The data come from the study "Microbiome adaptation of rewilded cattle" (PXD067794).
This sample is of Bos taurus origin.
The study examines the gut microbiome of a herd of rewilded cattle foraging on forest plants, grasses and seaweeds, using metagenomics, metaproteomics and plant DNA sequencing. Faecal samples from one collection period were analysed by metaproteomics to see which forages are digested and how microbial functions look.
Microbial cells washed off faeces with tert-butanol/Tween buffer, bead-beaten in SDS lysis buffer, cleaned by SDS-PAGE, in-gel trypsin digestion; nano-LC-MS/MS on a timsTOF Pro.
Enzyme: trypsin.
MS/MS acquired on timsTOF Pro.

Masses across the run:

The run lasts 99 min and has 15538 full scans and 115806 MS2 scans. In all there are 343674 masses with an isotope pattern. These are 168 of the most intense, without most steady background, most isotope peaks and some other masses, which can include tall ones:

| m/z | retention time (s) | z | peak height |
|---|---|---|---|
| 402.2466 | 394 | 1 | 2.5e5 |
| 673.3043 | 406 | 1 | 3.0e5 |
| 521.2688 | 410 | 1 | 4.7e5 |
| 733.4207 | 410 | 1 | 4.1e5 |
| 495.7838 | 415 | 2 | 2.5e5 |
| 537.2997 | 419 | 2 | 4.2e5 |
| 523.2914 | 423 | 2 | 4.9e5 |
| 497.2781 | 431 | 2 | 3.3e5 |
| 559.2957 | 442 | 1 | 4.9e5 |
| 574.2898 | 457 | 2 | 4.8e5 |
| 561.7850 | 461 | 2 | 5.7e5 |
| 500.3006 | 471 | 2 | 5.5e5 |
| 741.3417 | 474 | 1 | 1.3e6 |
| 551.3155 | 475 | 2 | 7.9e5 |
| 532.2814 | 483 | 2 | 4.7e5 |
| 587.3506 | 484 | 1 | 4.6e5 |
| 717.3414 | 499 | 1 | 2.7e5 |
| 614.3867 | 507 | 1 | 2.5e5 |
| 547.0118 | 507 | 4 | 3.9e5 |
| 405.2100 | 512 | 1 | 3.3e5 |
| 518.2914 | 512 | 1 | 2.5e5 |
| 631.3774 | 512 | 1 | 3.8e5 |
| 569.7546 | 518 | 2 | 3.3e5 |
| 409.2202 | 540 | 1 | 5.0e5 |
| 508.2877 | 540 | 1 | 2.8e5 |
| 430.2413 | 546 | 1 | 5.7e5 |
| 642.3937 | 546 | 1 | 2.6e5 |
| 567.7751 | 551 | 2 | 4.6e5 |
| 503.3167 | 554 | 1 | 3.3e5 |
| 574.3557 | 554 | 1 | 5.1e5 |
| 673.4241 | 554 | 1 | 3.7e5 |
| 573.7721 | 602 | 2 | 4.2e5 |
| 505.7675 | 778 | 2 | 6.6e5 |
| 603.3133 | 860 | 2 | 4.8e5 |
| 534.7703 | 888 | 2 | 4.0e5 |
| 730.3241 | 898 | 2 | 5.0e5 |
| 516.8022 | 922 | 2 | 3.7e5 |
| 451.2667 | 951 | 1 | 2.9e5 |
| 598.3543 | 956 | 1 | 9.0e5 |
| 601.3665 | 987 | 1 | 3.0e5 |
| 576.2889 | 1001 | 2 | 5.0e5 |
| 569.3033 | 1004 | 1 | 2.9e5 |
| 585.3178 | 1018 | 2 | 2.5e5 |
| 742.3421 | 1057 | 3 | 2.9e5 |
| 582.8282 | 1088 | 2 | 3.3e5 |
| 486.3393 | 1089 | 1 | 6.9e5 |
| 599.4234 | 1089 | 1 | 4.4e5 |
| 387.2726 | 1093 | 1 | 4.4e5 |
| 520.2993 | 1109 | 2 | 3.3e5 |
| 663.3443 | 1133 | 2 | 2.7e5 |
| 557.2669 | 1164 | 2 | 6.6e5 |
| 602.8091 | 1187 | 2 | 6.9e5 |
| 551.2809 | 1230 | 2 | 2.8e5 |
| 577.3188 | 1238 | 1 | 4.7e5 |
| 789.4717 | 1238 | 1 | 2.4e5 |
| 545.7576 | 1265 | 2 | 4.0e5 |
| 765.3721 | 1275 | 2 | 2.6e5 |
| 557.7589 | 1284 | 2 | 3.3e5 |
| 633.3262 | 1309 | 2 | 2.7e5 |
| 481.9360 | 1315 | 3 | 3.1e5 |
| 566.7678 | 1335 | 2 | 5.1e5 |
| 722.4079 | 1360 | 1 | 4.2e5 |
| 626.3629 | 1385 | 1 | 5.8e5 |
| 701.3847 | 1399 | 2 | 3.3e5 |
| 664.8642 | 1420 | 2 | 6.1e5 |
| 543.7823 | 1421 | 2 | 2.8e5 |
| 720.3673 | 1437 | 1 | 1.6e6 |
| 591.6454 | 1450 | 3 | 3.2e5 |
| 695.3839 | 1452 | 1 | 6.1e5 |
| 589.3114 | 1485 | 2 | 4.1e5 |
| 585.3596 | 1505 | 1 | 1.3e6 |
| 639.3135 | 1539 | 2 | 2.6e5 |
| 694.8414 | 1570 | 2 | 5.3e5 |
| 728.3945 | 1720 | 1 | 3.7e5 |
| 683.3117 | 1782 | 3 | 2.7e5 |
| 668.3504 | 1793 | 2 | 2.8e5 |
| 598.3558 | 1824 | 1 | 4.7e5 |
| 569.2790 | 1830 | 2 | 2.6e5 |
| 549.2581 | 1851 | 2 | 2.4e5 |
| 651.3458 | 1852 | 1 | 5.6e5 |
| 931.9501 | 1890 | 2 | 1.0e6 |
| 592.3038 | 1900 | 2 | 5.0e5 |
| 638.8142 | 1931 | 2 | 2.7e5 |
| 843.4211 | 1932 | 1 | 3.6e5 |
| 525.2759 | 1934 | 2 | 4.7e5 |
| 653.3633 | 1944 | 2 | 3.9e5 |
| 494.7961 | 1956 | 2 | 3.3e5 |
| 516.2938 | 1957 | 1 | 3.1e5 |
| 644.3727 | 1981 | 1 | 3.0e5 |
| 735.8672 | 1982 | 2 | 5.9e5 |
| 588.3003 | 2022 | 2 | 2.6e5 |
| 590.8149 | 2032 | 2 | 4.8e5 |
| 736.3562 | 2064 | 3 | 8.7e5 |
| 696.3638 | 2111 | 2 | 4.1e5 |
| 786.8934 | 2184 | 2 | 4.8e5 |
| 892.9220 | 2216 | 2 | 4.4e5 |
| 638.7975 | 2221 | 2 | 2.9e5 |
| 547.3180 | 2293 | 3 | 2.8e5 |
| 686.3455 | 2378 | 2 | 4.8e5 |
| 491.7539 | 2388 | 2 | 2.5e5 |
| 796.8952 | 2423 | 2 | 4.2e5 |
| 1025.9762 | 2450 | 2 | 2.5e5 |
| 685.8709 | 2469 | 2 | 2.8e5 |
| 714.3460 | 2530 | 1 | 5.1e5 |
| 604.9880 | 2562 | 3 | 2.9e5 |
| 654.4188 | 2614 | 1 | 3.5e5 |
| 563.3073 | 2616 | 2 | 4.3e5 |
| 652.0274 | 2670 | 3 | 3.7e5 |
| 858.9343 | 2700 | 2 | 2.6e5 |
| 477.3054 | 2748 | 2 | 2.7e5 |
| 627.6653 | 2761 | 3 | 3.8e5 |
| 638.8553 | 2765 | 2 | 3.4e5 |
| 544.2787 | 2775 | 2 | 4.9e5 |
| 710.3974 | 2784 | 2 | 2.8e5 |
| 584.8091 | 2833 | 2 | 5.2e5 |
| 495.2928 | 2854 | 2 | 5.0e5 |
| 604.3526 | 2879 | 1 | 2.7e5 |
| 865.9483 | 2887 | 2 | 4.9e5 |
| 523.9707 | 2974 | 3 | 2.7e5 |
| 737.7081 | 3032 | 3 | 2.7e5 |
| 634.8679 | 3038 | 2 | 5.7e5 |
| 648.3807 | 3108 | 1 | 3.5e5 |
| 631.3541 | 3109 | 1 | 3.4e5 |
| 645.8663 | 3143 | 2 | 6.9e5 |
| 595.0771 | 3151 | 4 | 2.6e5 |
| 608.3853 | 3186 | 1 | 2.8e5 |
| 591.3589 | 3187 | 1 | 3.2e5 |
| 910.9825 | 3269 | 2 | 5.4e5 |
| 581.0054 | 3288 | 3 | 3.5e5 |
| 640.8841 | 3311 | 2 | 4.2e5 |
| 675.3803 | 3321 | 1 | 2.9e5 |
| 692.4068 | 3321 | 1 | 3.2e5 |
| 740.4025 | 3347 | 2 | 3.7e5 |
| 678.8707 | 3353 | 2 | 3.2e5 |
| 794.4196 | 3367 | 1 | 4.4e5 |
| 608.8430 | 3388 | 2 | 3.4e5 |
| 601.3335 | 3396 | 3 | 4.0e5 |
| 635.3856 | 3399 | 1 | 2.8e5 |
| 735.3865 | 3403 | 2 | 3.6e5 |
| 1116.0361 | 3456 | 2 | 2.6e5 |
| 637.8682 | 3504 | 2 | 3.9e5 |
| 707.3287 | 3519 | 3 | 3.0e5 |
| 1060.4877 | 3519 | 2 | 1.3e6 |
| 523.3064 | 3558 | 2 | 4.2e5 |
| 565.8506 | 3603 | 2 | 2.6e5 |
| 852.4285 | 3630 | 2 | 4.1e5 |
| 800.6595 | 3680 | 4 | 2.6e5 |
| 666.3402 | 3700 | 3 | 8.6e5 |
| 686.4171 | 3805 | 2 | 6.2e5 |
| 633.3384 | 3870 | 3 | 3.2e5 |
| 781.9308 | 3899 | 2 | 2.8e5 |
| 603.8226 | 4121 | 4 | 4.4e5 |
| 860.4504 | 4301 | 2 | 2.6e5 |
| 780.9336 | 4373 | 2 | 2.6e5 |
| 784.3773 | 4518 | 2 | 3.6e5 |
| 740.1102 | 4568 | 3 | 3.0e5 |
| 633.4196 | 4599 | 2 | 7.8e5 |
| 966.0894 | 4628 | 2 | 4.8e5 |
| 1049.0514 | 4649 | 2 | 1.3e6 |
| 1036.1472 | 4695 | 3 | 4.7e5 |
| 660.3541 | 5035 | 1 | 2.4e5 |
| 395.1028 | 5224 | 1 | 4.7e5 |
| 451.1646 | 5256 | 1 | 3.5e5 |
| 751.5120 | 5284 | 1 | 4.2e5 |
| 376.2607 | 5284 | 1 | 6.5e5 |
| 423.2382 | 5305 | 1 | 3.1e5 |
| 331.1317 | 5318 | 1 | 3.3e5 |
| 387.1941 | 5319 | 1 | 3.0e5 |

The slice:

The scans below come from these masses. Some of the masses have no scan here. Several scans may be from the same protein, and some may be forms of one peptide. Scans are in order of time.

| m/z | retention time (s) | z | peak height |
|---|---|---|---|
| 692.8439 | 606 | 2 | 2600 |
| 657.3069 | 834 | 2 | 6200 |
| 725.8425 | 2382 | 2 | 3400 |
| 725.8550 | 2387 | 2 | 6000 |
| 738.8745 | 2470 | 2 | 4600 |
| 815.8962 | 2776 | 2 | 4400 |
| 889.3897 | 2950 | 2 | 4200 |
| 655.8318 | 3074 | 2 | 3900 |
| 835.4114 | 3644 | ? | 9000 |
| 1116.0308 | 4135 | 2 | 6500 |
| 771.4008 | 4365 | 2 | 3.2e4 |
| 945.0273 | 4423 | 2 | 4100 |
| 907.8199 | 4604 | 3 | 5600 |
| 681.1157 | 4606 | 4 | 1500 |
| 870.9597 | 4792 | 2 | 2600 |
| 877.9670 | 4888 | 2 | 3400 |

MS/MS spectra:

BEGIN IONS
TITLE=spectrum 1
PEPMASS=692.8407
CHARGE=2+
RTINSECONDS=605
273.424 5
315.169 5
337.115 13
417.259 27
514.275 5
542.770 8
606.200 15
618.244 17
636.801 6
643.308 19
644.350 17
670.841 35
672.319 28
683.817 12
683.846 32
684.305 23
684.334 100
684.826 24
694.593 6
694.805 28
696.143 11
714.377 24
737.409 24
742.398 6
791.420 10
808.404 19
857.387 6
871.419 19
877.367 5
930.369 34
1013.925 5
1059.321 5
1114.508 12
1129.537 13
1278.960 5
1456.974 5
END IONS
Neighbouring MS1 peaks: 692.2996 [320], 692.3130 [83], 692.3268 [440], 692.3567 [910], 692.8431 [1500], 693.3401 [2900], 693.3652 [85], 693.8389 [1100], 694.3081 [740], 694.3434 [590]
Annotated peaks: none
Shortlist: unidentified

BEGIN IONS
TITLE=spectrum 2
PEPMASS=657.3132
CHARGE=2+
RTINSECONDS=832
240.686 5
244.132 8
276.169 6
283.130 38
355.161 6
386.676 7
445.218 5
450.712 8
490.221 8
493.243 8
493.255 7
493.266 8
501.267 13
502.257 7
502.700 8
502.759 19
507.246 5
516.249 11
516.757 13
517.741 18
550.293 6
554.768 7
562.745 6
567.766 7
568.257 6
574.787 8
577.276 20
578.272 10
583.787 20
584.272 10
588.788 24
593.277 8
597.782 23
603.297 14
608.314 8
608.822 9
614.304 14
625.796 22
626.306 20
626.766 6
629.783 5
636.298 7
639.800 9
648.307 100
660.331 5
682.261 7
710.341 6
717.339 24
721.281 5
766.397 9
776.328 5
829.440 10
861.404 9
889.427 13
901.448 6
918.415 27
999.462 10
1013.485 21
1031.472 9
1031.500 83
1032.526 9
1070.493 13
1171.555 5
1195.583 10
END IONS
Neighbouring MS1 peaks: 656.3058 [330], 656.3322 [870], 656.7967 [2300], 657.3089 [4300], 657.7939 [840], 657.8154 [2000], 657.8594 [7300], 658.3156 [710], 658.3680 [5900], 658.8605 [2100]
Annotated peaks: y2 +YT at 283.130, y5 +DGI at 568.257, y9 at 999.462, y10 +A at 1070.493, y11 +T at 1171.555, b3 +AAT at 244.132, b9 at 861.404, b10 +G at 918.415, b11 +I at 1031.500, b11 2+ at 516.249, b12 2+ +Y at 597.782, y11-H2O 2+ at 577.276, b10-H2O 2+ at 450.712, b11-H2O at 1013.485, b11-H2O 2+ at 507.246, b12-H2O 2+ at 588.788, precursor-H2O 2+ at 648.307
Shortlist:
1. AATASEKSDGIYT (very high, 99%)
Protein: High affinity immunoglobulin epsilon receptor subunit gamma (FCER1G, Q9BDR7)

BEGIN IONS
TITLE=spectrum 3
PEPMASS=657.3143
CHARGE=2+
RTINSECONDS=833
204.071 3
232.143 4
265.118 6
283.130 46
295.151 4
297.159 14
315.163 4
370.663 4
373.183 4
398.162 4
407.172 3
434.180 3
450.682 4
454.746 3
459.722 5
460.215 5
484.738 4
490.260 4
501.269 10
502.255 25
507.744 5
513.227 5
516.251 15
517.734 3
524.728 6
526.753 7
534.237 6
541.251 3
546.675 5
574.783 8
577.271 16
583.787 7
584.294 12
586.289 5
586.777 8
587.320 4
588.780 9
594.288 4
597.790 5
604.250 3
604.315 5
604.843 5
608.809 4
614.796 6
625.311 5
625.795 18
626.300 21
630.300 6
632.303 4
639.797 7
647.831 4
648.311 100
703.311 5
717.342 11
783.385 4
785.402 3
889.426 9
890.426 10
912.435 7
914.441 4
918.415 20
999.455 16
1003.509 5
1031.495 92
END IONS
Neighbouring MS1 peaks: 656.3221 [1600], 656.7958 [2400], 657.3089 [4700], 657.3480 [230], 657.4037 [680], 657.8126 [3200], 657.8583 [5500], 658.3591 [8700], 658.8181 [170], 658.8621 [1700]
The same precursor as scan 2 and at about the same time. The peaks in common include that scan's b10, b11, b11 2+, b12 2+, y2 and y9.
Annotated peaks: y2 +YT at 283.130, y7 at 783.385, y8 +E at 912.435, y9 +S at 999.455, y11 2+ +TA at 586.289, b4 at 315.163, b10 at 918.415, b11 +I at 1031.495, b11 2+ at 516.251, b12 2+ +Y at 597.790, y2-H2O at 265.118, y10-H2O 2+ at 526.753, y11-H2O 2+ at 577.271, b4-H2O at 297.159, b6-H2O at 513.227, b11-NH3 2+ at 507.744, b12-H2O 2+ at 588.780, a11 at 1003.509, precursor-H2O 2+ at 648.311
Shortlist:
1. AATASEKSDGIYT (very high, 99%)
Protein: High affinity immunoglobulin epsilon receptor subunit gamma (FCER1G, Q9BDR7)

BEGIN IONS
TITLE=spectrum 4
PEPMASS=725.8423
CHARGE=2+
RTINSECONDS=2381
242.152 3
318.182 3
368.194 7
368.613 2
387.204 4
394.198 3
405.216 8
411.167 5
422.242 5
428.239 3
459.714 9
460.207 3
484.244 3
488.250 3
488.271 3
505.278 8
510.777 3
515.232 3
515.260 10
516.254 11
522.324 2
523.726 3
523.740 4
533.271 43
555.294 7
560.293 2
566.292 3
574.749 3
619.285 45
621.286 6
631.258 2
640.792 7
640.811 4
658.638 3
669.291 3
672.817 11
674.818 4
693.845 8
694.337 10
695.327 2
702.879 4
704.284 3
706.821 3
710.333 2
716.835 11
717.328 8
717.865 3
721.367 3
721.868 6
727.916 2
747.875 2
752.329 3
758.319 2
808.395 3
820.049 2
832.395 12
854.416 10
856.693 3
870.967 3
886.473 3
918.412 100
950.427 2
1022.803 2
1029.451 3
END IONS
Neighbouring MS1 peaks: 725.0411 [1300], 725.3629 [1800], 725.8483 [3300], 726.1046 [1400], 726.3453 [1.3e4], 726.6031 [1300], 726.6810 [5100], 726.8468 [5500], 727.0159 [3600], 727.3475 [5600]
Annotated peaks: y5 at 619.285, y7 +PW(ox) at 918.412, y7 2+ at 459.714, y8 2+ +Q at 523.740, y10 2+ +FS at 640.792, y11 2+ +G at 669.291, b3 +LGF at 318.182, b4 +S at 405.216, b5 +Q at 533.271, b7 +PW(ox) at 832.395, y7-CH4SO at 854.416, y8-NH3 at 1029.451, y8-NH3 2+ at 515.232, b4-H2O at 387.204, b5-H2O at 515.260, b5-NH3 at 516.254, a5 at 505.278, precursor-CH4SO 2+ at 693.845, precursor-H2O 2+ at 716.835, precursor-NH3 2+ at 717.328
Shortlist:
1. LGFSQPW(ox)PEAM(ox)R (moderate, 65%)
2. LGFSQP(ox)WPEAM(ox)R (very low, 5%)
The site of the modification is ambiguous.
Protein: Angiotensin-converting enzyme (ACE, P12820), if the peptide is right

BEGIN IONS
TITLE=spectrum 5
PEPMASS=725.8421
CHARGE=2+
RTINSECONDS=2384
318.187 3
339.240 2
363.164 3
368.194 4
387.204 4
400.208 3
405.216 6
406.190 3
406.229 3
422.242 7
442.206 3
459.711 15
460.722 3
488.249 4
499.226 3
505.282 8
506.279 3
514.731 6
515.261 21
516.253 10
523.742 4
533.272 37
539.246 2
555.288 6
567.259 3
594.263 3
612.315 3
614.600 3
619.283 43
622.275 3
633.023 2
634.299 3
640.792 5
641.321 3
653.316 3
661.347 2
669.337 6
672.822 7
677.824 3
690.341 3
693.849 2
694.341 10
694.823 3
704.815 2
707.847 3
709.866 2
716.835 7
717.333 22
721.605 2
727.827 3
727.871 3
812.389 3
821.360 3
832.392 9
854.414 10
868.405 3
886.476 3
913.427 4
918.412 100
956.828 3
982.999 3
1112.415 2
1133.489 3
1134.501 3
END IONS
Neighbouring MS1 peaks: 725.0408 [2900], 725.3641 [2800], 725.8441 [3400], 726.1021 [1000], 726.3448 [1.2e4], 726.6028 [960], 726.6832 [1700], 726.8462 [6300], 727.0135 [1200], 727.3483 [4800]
Annotated peaks: y5 at 619.283, y6 +W(ox) at 821.360, y7 +P at 918.412, y7 2+ at 459.711, y8 2+ +Q at 523.742, y9 +S at 1133.489, y9 2+ at 567.259, y10 2+ +F at 640.792, b3 +LGF at 318.187, b4 +S at 405.216, b5 +Q at 533.272, b7 +PW(ox) at 832.392, y5-CH4SO at 555.288, y7-CH4SO at 854.414, y8-H2O 2+ at 514.731, b4-H2O at 387.204, b5-H2O at 515.261, b5-NH3 at 516.253, b6-H2O at 612.315, precursor-H2O 2+ at 716.835, precursor-NH3 2+ at 717.333, int(FSQ) at 363.164, y9 isotope at 1134.501
Shortlist:
1. LGFSQPW(ox)PEAM(ox)R (high, 85%)
Protein: Angiotensin-converting enzyme (ACE, P12820)

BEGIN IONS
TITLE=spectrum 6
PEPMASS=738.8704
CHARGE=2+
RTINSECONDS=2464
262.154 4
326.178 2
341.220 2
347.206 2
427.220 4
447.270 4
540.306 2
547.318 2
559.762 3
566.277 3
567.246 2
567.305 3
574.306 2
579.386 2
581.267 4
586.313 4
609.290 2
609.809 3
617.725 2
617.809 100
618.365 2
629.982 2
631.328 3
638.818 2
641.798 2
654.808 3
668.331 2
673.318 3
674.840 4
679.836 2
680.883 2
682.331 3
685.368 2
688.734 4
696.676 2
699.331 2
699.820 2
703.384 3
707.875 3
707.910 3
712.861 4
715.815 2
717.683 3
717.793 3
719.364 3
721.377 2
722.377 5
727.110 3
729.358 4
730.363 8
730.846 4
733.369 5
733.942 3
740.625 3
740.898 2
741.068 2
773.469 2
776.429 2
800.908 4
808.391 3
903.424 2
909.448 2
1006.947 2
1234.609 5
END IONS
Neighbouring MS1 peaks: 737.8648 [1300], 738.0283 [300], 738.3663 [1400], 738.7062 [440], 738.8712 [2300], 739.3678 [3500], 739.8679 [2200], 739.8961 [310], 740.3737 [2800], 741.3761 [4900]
Annotated peaks: y2 +SR at 262.154, y5 +M(ox)AT at 581.267, y7 +NL at 808.391, y8 +T at 909.448, y11 +PDL at 1234.609, y11 2+ at 617.809, y12 2+ +E at 682.331, y11-NH3 2+ at 609.290, y12-H2O 2+ at 673.318, precursor-NH3 2+ at 730.363, int(PDLT) at 427.220
Shortlist:
1. LEPDLTNLM(ox)ATSR (high, 95%)
Protein: Angiotensin-converting enzyme (ACE, P12820)

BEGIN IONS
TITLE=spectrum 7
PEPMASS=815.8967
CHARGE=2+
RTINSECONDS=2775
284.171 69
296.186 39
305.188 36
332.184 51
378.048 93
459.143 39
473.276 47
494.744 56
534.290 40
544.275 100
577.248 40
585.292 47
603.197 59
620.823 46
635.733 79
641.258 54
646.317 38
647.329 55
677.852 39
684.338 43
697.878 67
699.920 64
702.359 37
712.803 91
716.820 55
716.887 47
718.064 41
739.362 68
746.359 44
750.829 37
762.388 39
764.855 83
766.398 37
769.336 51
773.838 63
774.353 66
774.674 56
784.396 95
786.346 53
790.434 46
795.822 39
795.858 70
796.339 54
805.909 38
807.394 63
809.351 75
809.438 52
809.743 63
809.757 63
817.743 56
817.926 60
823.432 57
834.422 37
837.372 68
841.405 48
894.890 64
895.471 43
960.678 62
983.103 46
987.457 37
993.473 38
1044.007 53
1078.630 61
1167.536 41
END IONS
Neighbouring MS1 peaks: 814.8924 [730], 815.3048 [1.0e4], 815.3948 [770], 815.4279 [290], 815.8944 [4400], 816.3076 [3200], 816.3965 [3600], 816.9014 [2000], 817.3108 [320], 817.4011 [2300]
Annotated peaks: y6 at 739.362, b6 at 646.317, b9 +M(ox)VT at 993.473, y10-NH3 at 1167.536, precursor-NH3 2+ at 807.394
Shortlist:
1. FGIQ(deam)AQM(ox)VTTDFQK (very low, 15%)
2. FGIQAQ(deam)M(ox)VTTDFQK (very low, 5%)
3. FGIQAQM(ox)VTTDFQK isolated at M+1 (very low, 5%)
Protein: Proteasome subunit beta type-3 (PSMB3, P33672), if the peptide is right

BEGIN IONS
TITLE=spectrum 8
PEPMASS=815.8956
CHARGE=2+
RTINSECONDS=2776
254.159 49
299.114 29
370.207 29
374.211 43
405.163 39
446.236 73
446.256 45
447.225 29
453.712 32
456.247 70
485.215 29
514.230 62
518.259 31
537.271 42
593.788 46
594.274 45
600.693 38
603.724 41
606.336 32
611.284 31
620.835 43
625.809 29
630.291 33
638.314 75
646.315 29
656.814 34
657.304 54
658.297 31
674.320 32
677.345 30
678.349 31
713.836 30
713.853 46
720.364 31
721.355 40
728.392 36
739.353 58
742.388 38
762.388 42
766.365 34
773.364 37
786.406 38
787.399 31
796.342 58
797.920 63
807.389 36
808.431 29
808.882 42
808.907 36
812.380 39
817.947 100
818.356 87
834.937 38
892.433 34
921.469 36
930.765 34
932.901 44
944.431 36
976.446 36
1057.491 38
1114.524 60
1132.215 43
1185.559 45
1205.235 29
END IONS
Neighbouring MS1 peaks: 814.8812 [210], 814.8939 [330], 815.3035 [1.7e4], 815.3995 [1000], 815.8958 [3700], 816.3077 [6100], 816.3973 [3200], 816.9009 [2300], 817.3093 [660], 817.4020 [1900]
Annotated peaks: y4 at 537.271, y5 +T at 638.314, y6 +T at 739.353, y9 +Q(deam)M(ox)V at 1114.524, y10 +A at 1185.559, y11 2+ +Q at 657.304, y12 2+ +I at 713.853, b4 at 446.236, b6 +AQ(deam) at 646.315, b8 +M(ox)V at 892.433, y6-H2O at 721.355, y8-CH4SO at 921.469, b9-NH3 at 976.446, precursor-NH3 2+ at 807.389, int(GIQA) at 370.207
Shortlist:
1. FGIQAQ(deam)M(ox)VTTDFQK (high, 95%)
Protein: Proteasome subunit beta type-3 (PSMB3, P33672)

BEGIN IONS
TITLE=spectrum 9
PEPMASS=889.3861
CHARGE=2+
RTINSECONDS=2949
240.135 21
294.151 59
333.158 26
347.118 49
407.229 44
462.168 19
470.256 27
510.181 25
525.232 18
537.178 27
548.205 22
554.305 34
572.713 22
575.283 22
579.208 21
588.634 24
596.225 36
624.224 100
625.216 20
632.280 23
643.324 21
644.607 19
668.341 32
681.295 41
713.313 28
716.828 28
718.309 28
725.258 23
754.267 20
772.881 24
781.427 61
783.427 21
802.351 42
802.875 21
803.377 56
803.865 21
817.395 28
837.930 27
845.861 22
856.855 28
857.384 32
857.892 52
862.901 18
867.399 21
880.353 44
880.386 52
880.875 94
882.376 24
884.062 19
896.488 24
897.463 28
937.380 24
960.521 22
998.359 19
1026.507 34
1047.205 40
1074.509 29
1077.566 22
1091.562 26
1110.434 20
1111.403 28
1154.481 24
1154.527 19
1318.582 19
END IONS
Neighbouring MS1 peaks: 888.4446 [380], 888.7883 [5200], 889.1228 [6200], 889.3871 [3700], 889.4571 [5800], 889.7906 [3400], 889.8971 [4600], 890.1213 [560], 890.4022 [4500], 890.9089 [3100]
Annotated peaks: y2 +M(ox)K at 294.151, y3 +L at 407.229, y4 +F at 554.305, y5 +N at 668.341, y6 +I at 781.427, y9 +EED at 1154.527, y14 2+ at 802.351, y15 2+ +S at 845.861, b4 at 347.118, b7 +GGY at 624.224, b11 at 1110.434, precursor-CH4SO 2+ at 857.384, precursor-H2O 2+ at 880.386, precursor-NH3 2+ at 880.875, int(YEED) at 537.178, precursor-CH4SO 2+ isotope at 857.892
Shortlist:
1. SSGDGGYEEDINFLM(ox)K (very high, 99%)
Protein: Angiotensin-converting enzyme (ACE, P12820)

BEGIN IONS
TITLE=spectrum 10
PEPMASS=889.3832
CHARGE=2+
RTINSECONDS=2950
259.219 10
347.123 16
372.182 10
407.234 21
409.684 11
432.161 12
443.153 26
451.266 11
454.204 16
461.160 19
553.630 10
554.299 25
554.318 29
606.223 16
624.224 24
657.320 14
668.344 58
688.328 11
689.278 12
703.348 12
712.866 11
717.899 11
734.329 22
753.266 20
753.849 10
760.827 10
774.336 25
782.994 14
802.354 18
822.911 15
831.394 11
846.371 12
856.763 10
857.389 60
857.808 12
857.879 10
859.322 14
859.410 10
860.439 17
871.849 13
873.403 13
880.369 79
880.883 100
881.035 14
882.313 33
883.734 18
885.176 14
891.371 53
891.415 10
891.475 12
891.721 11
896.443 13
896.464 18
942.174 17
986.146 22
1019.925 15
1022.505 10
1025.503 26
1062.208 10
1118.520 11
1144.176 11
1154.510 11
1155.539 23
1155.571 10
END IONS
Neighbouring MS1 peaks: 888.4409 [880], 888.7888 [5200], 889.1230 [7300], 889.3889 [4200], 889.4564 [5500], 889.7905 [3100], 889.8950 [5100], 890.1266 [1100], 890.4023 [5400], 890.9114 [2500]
The same precursor as scan 9 and at about the same time. Recurring here: scan 9's b4, b7, y3, y4, y5 and y14 2+.
Annotated peaks: y3 +LM(ox)K at 407.234, y4 +F at 554.299, y5 +N at 668.344, y7 +DI at 896.464, y8 +E at 1025.503, y14 2+ at 802.354, b4 at 347.123, b6 +GG at 461.160, b7 +Y at 624.224, b8 +E at 753.266, b9 +E at 882.313, b6-H2O at 443.153, b7-H2O at 606.223, precursor-CH4SO 2+ at 857.389, precursor-H2O 2+ at 880.369, precursor-NH3 2+ at 880.883
Shortlist:
1. SSGDGGYEEDINFLM(ox)K (very high, 99%)
Protein: Angiotensin-converting enzyme (ACE, P12820)

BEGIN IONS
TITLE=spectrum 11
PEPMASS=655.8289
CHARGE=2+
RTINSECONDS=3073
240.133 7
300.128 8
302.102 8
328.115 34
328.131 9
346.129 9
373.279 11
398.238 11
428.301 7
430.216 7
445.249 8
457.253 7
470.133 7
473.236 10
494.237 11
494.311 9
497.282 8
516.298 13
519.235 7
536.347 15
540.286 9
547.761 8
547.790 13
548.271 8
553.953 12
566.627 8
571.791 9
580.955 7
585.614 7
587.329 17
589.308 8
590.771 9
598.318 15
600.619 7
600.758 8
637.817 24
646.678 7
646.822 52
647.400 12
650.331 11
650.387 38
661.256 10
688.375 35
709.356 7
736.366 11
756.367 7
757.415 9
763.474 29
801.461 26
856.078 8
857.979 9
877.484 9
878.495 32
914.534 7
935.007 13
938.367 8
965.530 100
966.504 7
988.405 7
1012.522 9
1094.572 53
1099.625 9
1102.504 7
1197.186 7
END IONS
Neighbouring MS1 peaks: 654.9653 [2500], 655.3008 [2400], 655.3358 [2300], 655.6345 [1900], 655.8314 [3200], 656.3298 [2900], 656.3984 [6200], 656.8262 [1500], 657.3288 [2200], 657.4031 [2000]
Annotated peaks: y3 +LLK at 373.279, y4 +Y at 536.347, y5 +N at 650.387, y6 +I at 763.474, y7 +D at 878.495, y8 +S at 965.530, y9 +E at 1094.572, y9 2+ at 547.790, y10 2+ +T at 598.318, b3 +DTE at 346.129, b6 +SDI at 661.256, b8 +NY at 938.367, y10-H2O 2+ at 589.308, b3-H2O at 328.115, precursor-H2O 2+ at 646.822
Shortlist:
1. DTESDINYLLK (very high, 99%)
Protein: Angiotensin-converting enzyme (ACE, P12820)

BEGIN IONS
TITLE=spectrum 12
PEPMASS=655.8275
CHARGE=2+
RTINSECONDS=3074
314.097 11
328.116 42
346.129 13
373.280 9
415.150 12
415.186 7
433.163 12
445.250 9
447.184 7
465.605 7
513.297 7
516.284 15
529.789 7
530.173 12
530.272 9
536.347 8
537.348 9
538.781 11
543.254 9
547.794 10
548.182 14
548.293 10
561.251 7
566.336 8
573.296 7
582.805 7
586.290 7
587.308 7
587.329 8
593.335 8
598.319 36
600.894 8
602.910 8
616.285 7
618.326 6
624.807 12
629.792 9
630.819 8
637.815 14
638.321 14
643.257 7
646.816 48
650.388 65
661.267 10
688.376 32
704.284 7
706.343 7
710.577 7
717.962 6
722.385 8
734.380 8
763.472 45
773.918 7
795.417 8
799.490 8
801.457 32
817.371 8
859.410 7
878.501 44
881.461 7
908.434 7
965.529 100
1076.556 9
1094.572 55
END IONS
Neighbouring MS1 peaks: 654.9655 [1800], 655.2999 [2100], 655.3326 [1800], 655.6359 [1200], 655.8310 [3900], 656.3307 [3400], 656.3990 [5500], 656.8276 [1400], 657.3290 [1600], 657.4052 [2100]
The same precursor as scan 11 and at about the same time. Recurring here: scan 11's y4, y5, y6, y7, y8, y9, y9 2+ and y10 2+.
Annotated peaks: y3 +LLK at 373.280, y4 +Y at 536.347, y5 +N at 650.388, y6 +I at 763.472, y7 +D at 878.501, y8 +S at 965.529, y9 +E at 1094.572, y9 2+ at 547.794, y10 2+ +T at 598.319, b3 +DTE at 346.129, b4 +S at 433.163, b5 +D at 548.182, b6 +I at 661.267, y9-H2O at 1076.556, y9-H2O 2+ at 538.781, b3-H2O at 328.116, b4-H2O at 415.150, b5-H2O at 530.173, b6-H2O at 643.257, precursor-H2O 2+ at 646.816, y9 2+ isotope at 548.293
Shortlist:
1. DTESDINYLLK (very high, 99%)
Protein: Angiotensin-converting enzyme (ACE, P12820)

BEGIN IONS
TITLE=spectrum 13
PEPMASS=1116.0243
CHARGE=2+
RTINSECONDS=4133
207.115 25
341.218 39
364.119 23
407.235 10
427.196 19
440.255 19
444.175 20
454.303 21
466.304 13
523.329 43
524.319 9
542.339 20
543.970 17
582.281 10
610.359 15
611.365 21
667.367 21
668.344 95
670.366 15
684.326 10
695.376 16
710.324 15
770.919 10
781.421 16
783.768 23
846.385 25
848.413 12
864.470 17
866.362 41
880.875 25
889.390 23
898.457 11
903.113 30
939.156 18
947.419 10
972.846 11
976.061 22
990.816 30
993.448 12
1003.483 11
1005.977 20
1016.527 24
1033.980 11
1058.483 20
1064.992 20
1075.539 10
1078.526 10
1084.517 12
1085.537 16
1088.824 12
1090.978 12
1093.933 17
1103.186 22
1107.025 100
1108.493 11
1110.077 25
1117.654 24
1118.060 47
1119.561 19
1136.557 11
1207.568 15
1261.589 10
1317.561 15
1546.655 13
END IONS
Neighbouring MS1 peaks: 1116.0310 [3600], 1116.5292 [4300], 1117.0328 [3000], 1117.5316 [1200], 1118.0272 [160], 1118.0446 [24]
Relative to scan 9, this peptide measures about 453.28 Da heavier. The peaks in common include that scan's y3, y5 and y6.
Annotated peaks: y3 +LM(ox)K at 407.235, y5 +NF at 668.344, y6 +I at 781.421, y13 at 1546.655, y16 2+ +SSG at 889.390, b3 +INL at 341.218, b4 +L at 454.303, y16-NH3 2+ at 880.875, y18-H2O 2+ at 993.448, b5-H2O at 523.329, b6-H2O at 610.359, b7-H2O at 667.367, precursor-H2O 2+ at 1107.025
Shortlist:
1. INLLSSGDGGYEEDINFLM(ox)K (high, 90%)
Protein: Angiotensin-converting enzyme (ACE, P12820)

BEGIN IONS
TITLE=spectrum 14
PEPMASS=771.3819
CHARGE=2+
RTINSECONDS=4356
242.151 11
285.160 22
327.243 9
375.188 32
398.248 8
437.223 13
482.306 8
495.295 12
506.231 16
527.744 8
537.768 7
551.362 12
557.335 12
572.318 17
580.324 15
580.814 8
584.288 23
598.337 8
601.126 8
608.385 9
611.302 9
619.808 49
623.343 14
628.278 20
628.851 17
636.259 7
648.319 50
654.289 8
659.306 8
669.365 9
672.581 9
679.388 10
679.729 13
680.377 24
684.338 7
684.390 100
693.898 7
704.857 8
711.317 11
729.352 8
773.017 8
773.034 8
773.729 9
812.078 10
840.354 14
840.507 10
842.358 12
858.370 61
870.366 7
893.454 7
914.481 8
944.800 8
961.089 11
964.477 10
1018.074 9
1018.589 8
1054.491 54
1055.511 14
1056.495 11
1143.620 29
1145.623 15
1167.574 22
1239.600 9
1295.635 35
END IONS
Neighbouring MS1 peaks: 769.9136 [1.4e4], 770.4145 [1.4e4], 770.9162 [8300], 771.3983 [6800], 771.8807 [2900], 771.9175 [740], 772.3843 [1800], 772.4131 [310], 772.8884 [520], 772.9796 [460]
Annotated peaks: y4 at 375.188, y7 +PVI at 684.390, y9 +TE at 914.481, b5 at 628.278, b7 +TE at 858.370, b9 +PV at 1054.491, b10 +I at 1167.574, b12 +AG at 1295.635, b6-H2O at 711.317, b7-H2O at 840.354, int(IAG) at 242.151
Shortlist:
1. FGPYYTEPVIAGLD (high, 90%)
Protein: Proteasome subunit beta type-3 (PSMB3, P33672)

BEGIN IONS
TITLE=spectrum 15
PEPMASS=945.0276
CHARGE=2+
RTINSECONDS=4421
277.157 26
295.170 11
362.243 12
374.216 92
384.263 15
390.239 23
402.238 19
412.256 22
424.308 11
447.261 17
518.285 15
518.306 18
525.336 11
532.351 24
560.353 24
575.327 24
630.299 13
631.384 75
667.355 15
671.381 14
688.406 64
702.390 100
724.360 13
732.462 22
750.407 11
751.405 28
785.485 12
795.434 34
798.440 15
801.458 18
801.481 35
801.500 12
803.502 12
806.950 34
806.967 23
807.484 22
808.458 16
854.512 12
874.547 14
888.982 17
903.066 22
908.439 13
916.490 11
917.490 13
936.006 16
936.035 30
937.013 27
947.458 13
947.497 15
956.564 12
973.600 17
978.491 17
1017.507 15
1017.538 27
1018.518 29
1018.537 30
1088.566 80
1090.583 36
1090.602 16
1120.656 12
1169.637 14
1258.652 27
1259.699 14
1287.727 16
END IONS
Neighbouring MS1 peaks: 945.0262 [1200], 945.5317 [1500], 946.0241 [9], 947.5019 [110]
Annotated peaks: y3 +AQR at 374.216, y6 +QTV at 702.390, y7 +V at 801.458, y8 +D at 916.490, y9 +T at 1017.538, y10 +A at 1088.566, y12 +GL at 1258.652, y15 2+ +GLA at 750.407, y16 2+ +I at 806.950, b2 +LY at 277.157, b3 +I at 390.239, b4 +G at 447.261, b5 +L at 560.353, b6 +A at 631.384, b7 +G at 688.406, b8 +L at 801.481, y16-NH3 2+ at 798.440, b9-H2O at 854.512, b12-H2O at 1169.637, a3 at 362.243, a5 at 532.351, precursor-H2O 2+ at 936.035, y9 isotope at 1018.537
Shortlist:
1. LYIGLAGLATDVQTVAQR (very high, 99%)
Protein: Proteasome subunit beta type-3 (PSMB3, P33672)

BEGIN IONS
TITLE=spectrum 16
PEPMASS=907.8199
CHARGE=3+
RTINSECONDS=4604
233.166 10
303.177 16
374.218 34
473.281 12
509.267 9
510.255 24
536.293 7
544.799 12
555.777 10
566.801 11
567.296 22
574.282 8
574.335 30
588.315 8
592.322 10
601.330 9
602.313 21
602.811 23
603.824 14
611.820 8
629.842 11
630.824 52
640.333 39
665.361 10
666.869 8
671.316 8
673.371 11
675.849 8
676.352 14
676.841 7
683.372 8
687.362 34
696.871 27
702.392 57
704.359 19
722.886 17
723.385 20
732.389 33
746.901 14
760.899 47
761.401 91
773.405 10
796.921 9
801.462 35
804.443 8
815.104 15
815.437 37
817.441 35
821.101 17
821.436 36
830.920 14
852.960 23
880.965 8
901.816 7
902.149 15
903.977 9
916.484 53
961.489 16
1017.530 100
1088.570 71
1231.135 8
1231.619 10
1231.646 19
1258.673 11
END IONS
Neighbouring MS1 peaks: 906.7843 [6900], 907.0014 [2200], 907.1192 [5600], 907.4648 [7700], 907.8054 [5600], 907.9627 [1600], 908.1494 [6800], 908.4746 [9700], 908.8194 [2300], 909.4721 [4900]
Compared with scan 15, this peptide measures about 832.40 Da heavier. The peaks in common include that scan's y3, y6, y7, y8, y9, y10 and y12.
Annotated peaks: y2 +QR at 303.177, y3 +A at 374.218, y4 +V at 473.281, y5 +T at 574.335, y6 +Q at 702.392, y7 +V at 801.462, y8 +D at 916.484, y9 +T at 1017.530, y9 2+ at 509.267, y10 +A at 1088.570, y11 2+ +L at 601.330, y12 +G at 1258.673, y12 2+ at 629.842, y13 2+ +A at 665.361, y23 2+ at 1231.135, y23 3+ at 821.101, b10 2+ at 611.820, b11 2+ +G at 640.333, b12 2+ +L at 696.871, b13 2+ +A at 732.389, b14 2+ +G at 760.899, b15 2+ +L at 817.441, b16 2+ +A at 852.960, y11-H2O 2+ at 592.322, b10-H2O 2+ at 602.811, b13-H2O 2+ at 723.385, a2 at 233.166, precursor-H2O 3+ at 901.816, precursor-NH3 3+ at 902.149, y23 3+ isotope at 821.436, y23 2+ isotope at 1231.646
Shortlist:
1. IFPM(ox)GDRLYIGLAGLATDVQTVAQR (very high, 99%)
Protein: Proteasome subunit beta type-3 (PSMB3, P33672)

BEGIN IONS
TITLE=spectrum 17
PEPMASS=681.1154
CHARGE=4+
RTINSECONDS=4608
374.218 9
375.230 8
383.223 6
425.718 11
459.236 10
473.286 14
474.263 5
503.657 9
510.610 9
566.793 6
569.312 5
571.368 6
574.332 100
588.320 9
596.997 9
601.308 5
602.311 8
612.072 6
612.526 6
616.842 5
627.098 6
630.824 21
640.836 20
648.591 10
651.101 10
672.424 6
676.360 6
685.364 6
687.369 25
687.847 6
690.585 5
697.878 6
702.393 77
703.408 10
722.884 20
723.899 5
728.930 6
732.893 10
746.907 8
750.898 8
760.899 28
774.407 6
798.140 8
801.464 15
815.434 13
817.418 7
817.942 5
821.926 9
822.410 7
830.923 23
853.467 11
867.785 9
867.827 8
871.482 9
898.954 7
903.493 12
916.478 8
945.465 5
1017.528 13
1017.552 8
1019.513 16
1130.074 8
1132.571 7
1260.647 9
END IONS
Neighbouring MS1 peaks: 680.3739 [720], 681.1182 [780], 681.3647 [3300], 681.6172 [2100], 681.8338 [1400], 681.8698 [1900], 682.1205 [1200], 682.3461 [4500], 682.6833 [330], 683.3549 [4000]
The same neutral mass as scan 16, at another charge and at about the same time. Shared peaks include scan 16's b14 2+, y3, y4, y5, y6, y7, y8 and y9.
Annotated peaks: y3 +AQR at 374.218, y4 +V at 473.286, y5 +T at 574.332, y6 +Q at 702.393, y7 +V at 801.464, y8 +D at 916.478, y9 +T at 1017.528, b14 2+ at 760.899, b17 2+ +LAT at 903.493, y6-NH3 at 685.364
Shortlist:
1. IFPM(ox)GDRLYIGLAGLATDVQTVAQR (high, 90%)
Protein: Proteasome subunit beta type-3 (PSMB3, P33672)

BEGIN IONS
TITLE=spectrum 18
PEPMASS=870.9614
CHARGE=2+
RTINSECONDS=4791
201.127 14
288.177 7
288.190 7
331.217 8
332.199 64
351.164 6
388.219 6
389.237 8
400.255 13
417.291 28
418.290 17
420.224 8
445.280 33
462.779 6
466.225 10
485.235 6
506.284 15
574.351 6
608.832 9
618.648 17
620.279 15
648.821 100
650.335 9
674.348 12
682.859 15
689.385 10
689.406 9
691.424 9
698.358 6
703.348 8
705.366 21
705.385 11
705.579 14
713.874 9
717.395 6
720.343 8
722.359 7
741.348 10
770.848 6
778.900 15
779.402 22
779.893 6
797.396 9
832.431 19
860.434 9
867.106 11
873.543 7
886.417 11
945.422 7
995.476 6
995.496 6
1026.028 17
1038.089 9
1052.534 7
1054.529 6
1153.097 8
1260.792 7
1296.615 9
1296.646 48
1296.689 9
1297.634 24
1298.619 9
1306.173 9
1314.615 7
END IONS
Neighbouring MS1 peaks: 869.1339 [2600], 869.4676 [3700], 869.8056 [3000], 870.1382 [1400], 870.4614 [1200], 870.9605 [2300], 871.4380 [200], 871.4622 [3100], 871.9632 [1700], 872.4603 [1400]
Annotated peaks: y4 at 620.279, y6 +LV at 832.431, y7 +Y at 995.496, y8 +G at 1052.534, y10 +PF at 1296.646, y10 2+ at 648.821, y11 2+ +L at 705.366, y12 2+ +F at 778.900, b3 +IAF at 332.199, b4 +L at 445.280, b6 +PF at 689.406, y12 2+ isotope at 779.402
Shortlist:
1. IAFLPFGYLVDQW(ox)R (moderate, 70%)
Protein: Angiotensin-converting enzyme (ACE, P12820), if the peptide is right

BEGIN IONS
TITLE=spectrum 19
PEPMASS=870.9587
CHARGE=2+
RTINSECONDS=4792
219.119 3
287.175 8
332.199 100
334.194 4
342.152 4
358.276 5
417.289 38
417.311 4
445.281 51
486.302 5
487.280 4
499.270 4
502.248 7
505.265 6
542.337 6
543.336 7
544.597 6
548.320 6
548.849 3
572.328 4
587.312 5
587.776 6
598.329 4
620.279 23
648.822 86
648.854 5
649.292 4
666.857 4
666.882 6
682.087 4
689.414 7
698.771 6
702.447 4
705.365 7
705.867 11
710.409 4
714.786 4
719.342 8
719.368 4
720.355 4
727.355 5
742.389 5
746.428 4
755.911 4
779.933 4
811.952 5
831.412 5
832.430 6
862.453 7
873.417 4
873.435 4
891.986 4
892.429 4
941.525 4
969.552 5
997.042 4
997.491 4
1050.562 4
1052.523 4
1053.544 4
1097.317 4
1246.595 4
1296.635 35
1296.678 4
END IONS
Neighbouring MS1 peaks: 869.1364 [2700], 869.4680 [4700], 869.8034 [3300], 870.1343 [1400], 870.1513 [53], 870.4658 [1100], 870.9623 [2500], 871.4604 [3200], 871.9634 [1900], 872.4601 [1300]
Annotated peaks: y4 at 620.279, y5 +V at 719.342, y6 +L at 832.430, y8 +GY at 1052.523, y10 +PF at 1296.635, y10 2+ at 648.822, y11 2+ +L at 705.365, b3 +IAF at 332.199, b4 +L at 445.281, b5 +P at 542.337, b6 +F at 689.414, b7 +G at 746.428, a4 at 417.289, precursor-NH3 2+ at 862.453, y11 2+ isotope at 705.867
Shortlist:
1. IAFLPFGYLVDQW(ox)R (moderate, 70%)
Protein: Angiotensin-converting enzyme (ACE, P12820), if the peptide is right

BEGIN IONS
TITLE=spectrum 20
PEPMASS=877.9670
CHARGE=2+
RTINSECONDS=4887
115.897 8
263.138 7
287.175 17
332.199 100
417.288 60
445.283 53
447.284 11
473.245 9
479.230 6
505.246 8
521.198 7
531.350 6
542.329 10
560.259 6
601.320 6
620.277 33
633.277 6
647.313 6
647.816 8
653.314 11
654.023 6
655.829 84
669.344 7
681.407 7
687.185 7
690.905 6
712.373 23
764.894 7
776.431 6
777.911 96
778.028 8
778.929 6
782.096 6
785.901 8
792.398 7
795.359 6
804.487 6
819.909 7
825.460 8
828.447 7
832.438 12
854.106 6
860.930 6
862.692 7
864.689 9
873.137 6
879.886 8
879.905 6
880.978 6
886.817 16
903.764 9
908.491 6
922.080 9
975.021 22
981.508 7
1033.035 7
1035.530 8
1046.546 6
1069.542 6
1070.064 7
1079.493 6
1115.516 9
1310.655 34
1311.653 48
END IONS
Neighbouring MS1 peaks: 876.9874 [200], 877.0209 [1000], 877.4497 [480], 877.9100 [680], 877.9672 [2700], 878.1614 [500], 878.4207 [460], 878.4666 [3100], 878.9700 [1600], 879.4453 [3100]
Annotated peaks: y3 +QW(ox)R at 505.246, y4 +D at 620.277, y6 +LV at 832.438, y10 at 1310.655, y10 2+ at 655.829, y11 2+ +I at 712.373, y12 2+ +F at 785.901, b3 +IAF at 332.199, b4 +I at 445.283, b5 +P at 542.329, b7 +FS at 776.431, y10-NH3 2+ at 647.313, a4 at 417.288, int(PFSF) at 479.230, y10-NH3 2+ isotope at 647.816, y10 isotope at 1311.653
Shortlist:
1. IAFIPFSFLVDQW(ox)R (moderate, 70%)
Protein: Angiotensin-converting enzyme (ACE, P12820), if the peptide is right

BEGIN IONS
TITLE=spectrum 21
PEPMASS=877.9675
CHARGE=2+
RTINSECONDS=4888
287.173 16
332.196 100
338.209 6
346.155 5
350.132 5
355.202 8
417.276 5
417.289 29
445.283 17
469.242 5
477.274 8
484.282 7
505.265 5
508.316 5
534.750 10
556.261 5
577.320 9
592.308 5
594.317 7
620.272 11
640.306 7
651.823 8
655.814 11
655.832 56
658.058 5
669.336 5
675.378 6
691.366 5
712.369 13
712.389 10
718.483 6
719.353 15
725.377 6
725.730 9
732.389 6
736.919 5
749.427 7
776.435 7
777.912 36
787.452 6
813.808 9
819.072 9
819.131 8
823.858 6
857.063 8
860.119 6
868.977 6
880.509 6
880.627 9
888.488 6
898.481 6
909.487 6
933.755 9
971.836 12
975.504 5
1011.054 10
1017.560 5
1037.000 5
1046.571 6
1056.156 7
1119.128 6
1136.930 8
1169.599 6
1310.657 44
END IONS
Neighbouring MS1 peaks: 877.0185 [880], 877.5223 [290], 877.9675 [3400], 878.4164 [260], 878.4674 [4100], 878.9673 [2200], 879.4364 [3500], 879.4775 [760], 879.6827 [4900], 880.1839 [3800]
Annotated peaks: y4 at 620.272, y5 +V at 719.353, y10 at 1310.657, y10 2+ at 655.832, y11 2+ +I at 712.369, b3 +IAF at 332.196, b4 +I at 445.283, b7 +PFS at 776.435, a4 at 417.289, precursor-H2O 2+ at 868.977
Shortlist:
1. IAFIPFSFLVDQW(ox)R (very low, 35%)
Protein: Angiotensin-converting enzyme (ACE, P12820), if the peptide is right

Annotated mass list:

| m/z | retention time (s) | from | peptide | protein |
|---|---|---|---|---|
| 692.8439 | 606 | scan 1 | unknown | - |
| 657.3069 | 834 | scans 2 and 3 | AATASEKSDGIYT | FCER1G |
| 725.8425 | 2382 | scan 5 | LGFSQPW(ox)PEAM(ox)R | ACE |
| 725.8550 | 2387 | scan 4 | LGFSQPW(ox)PEAM(ox)R (uncertain) | ACE, if the peptide is right |
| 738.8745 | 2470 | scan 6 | LEPDLTNLM(ox)ATSR | ACE |
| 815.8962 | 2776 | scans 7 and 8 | FGIQAQ(deam)M(ox)VTTDFQK | PSMB3 |
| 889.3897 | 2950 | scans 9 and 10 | SSGDGGYEEDINFLM(ox)K | ACE |
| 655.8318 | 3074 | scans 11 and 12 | DTESDINYLLK | ACE |
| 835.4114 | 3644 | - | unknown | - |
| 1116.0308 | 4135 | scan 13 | INLLSSGDGGYEEDINFLM(ox)K | ACE |
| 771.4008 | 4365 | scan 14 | FGPYYTEPVIAGLD | PSMB3 |
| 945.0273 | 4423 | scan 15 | LYIGLAGLATDVQTVAQR | PSMB3 |
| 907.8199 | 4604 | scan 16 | IFPM(ox)GDRLYIGLAGLATDVQTVAQR | PSMB3 |
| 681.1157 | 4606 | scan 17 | IFPM(ox)GDRLYIGLAGLATDVQTVAQR | PSMB3 |
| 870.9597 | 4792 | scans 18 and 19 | IAFLPFGYLVDQW(ox)R (uncertain) | ACE, if the peptide is right |
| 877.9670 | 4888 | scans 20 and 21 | IAFIPFSFLVDQW(ox)R (uncertain) | ACE, if the peptide is right |

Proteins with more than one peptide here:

- Scans 5, 6, 9, 10, 11, 12 and 13: 5 peptides of Angiotensin-converting enzyme (ACE, P12820). These scans cover residues 446-456, 766-778, 1035-1054 and 1173-1184 of its 1306 residues. Scans 4, 18, 19, 20 and 21 may belong here too.
- Scans 8, 14, 15, 16 and 17: 4 peptides of Proteasome subunit beta type-3 (PSMB3, P33672). These scans cover residues 28-66 and 100-113 of its 205 residues. Scan 7 may belong here too.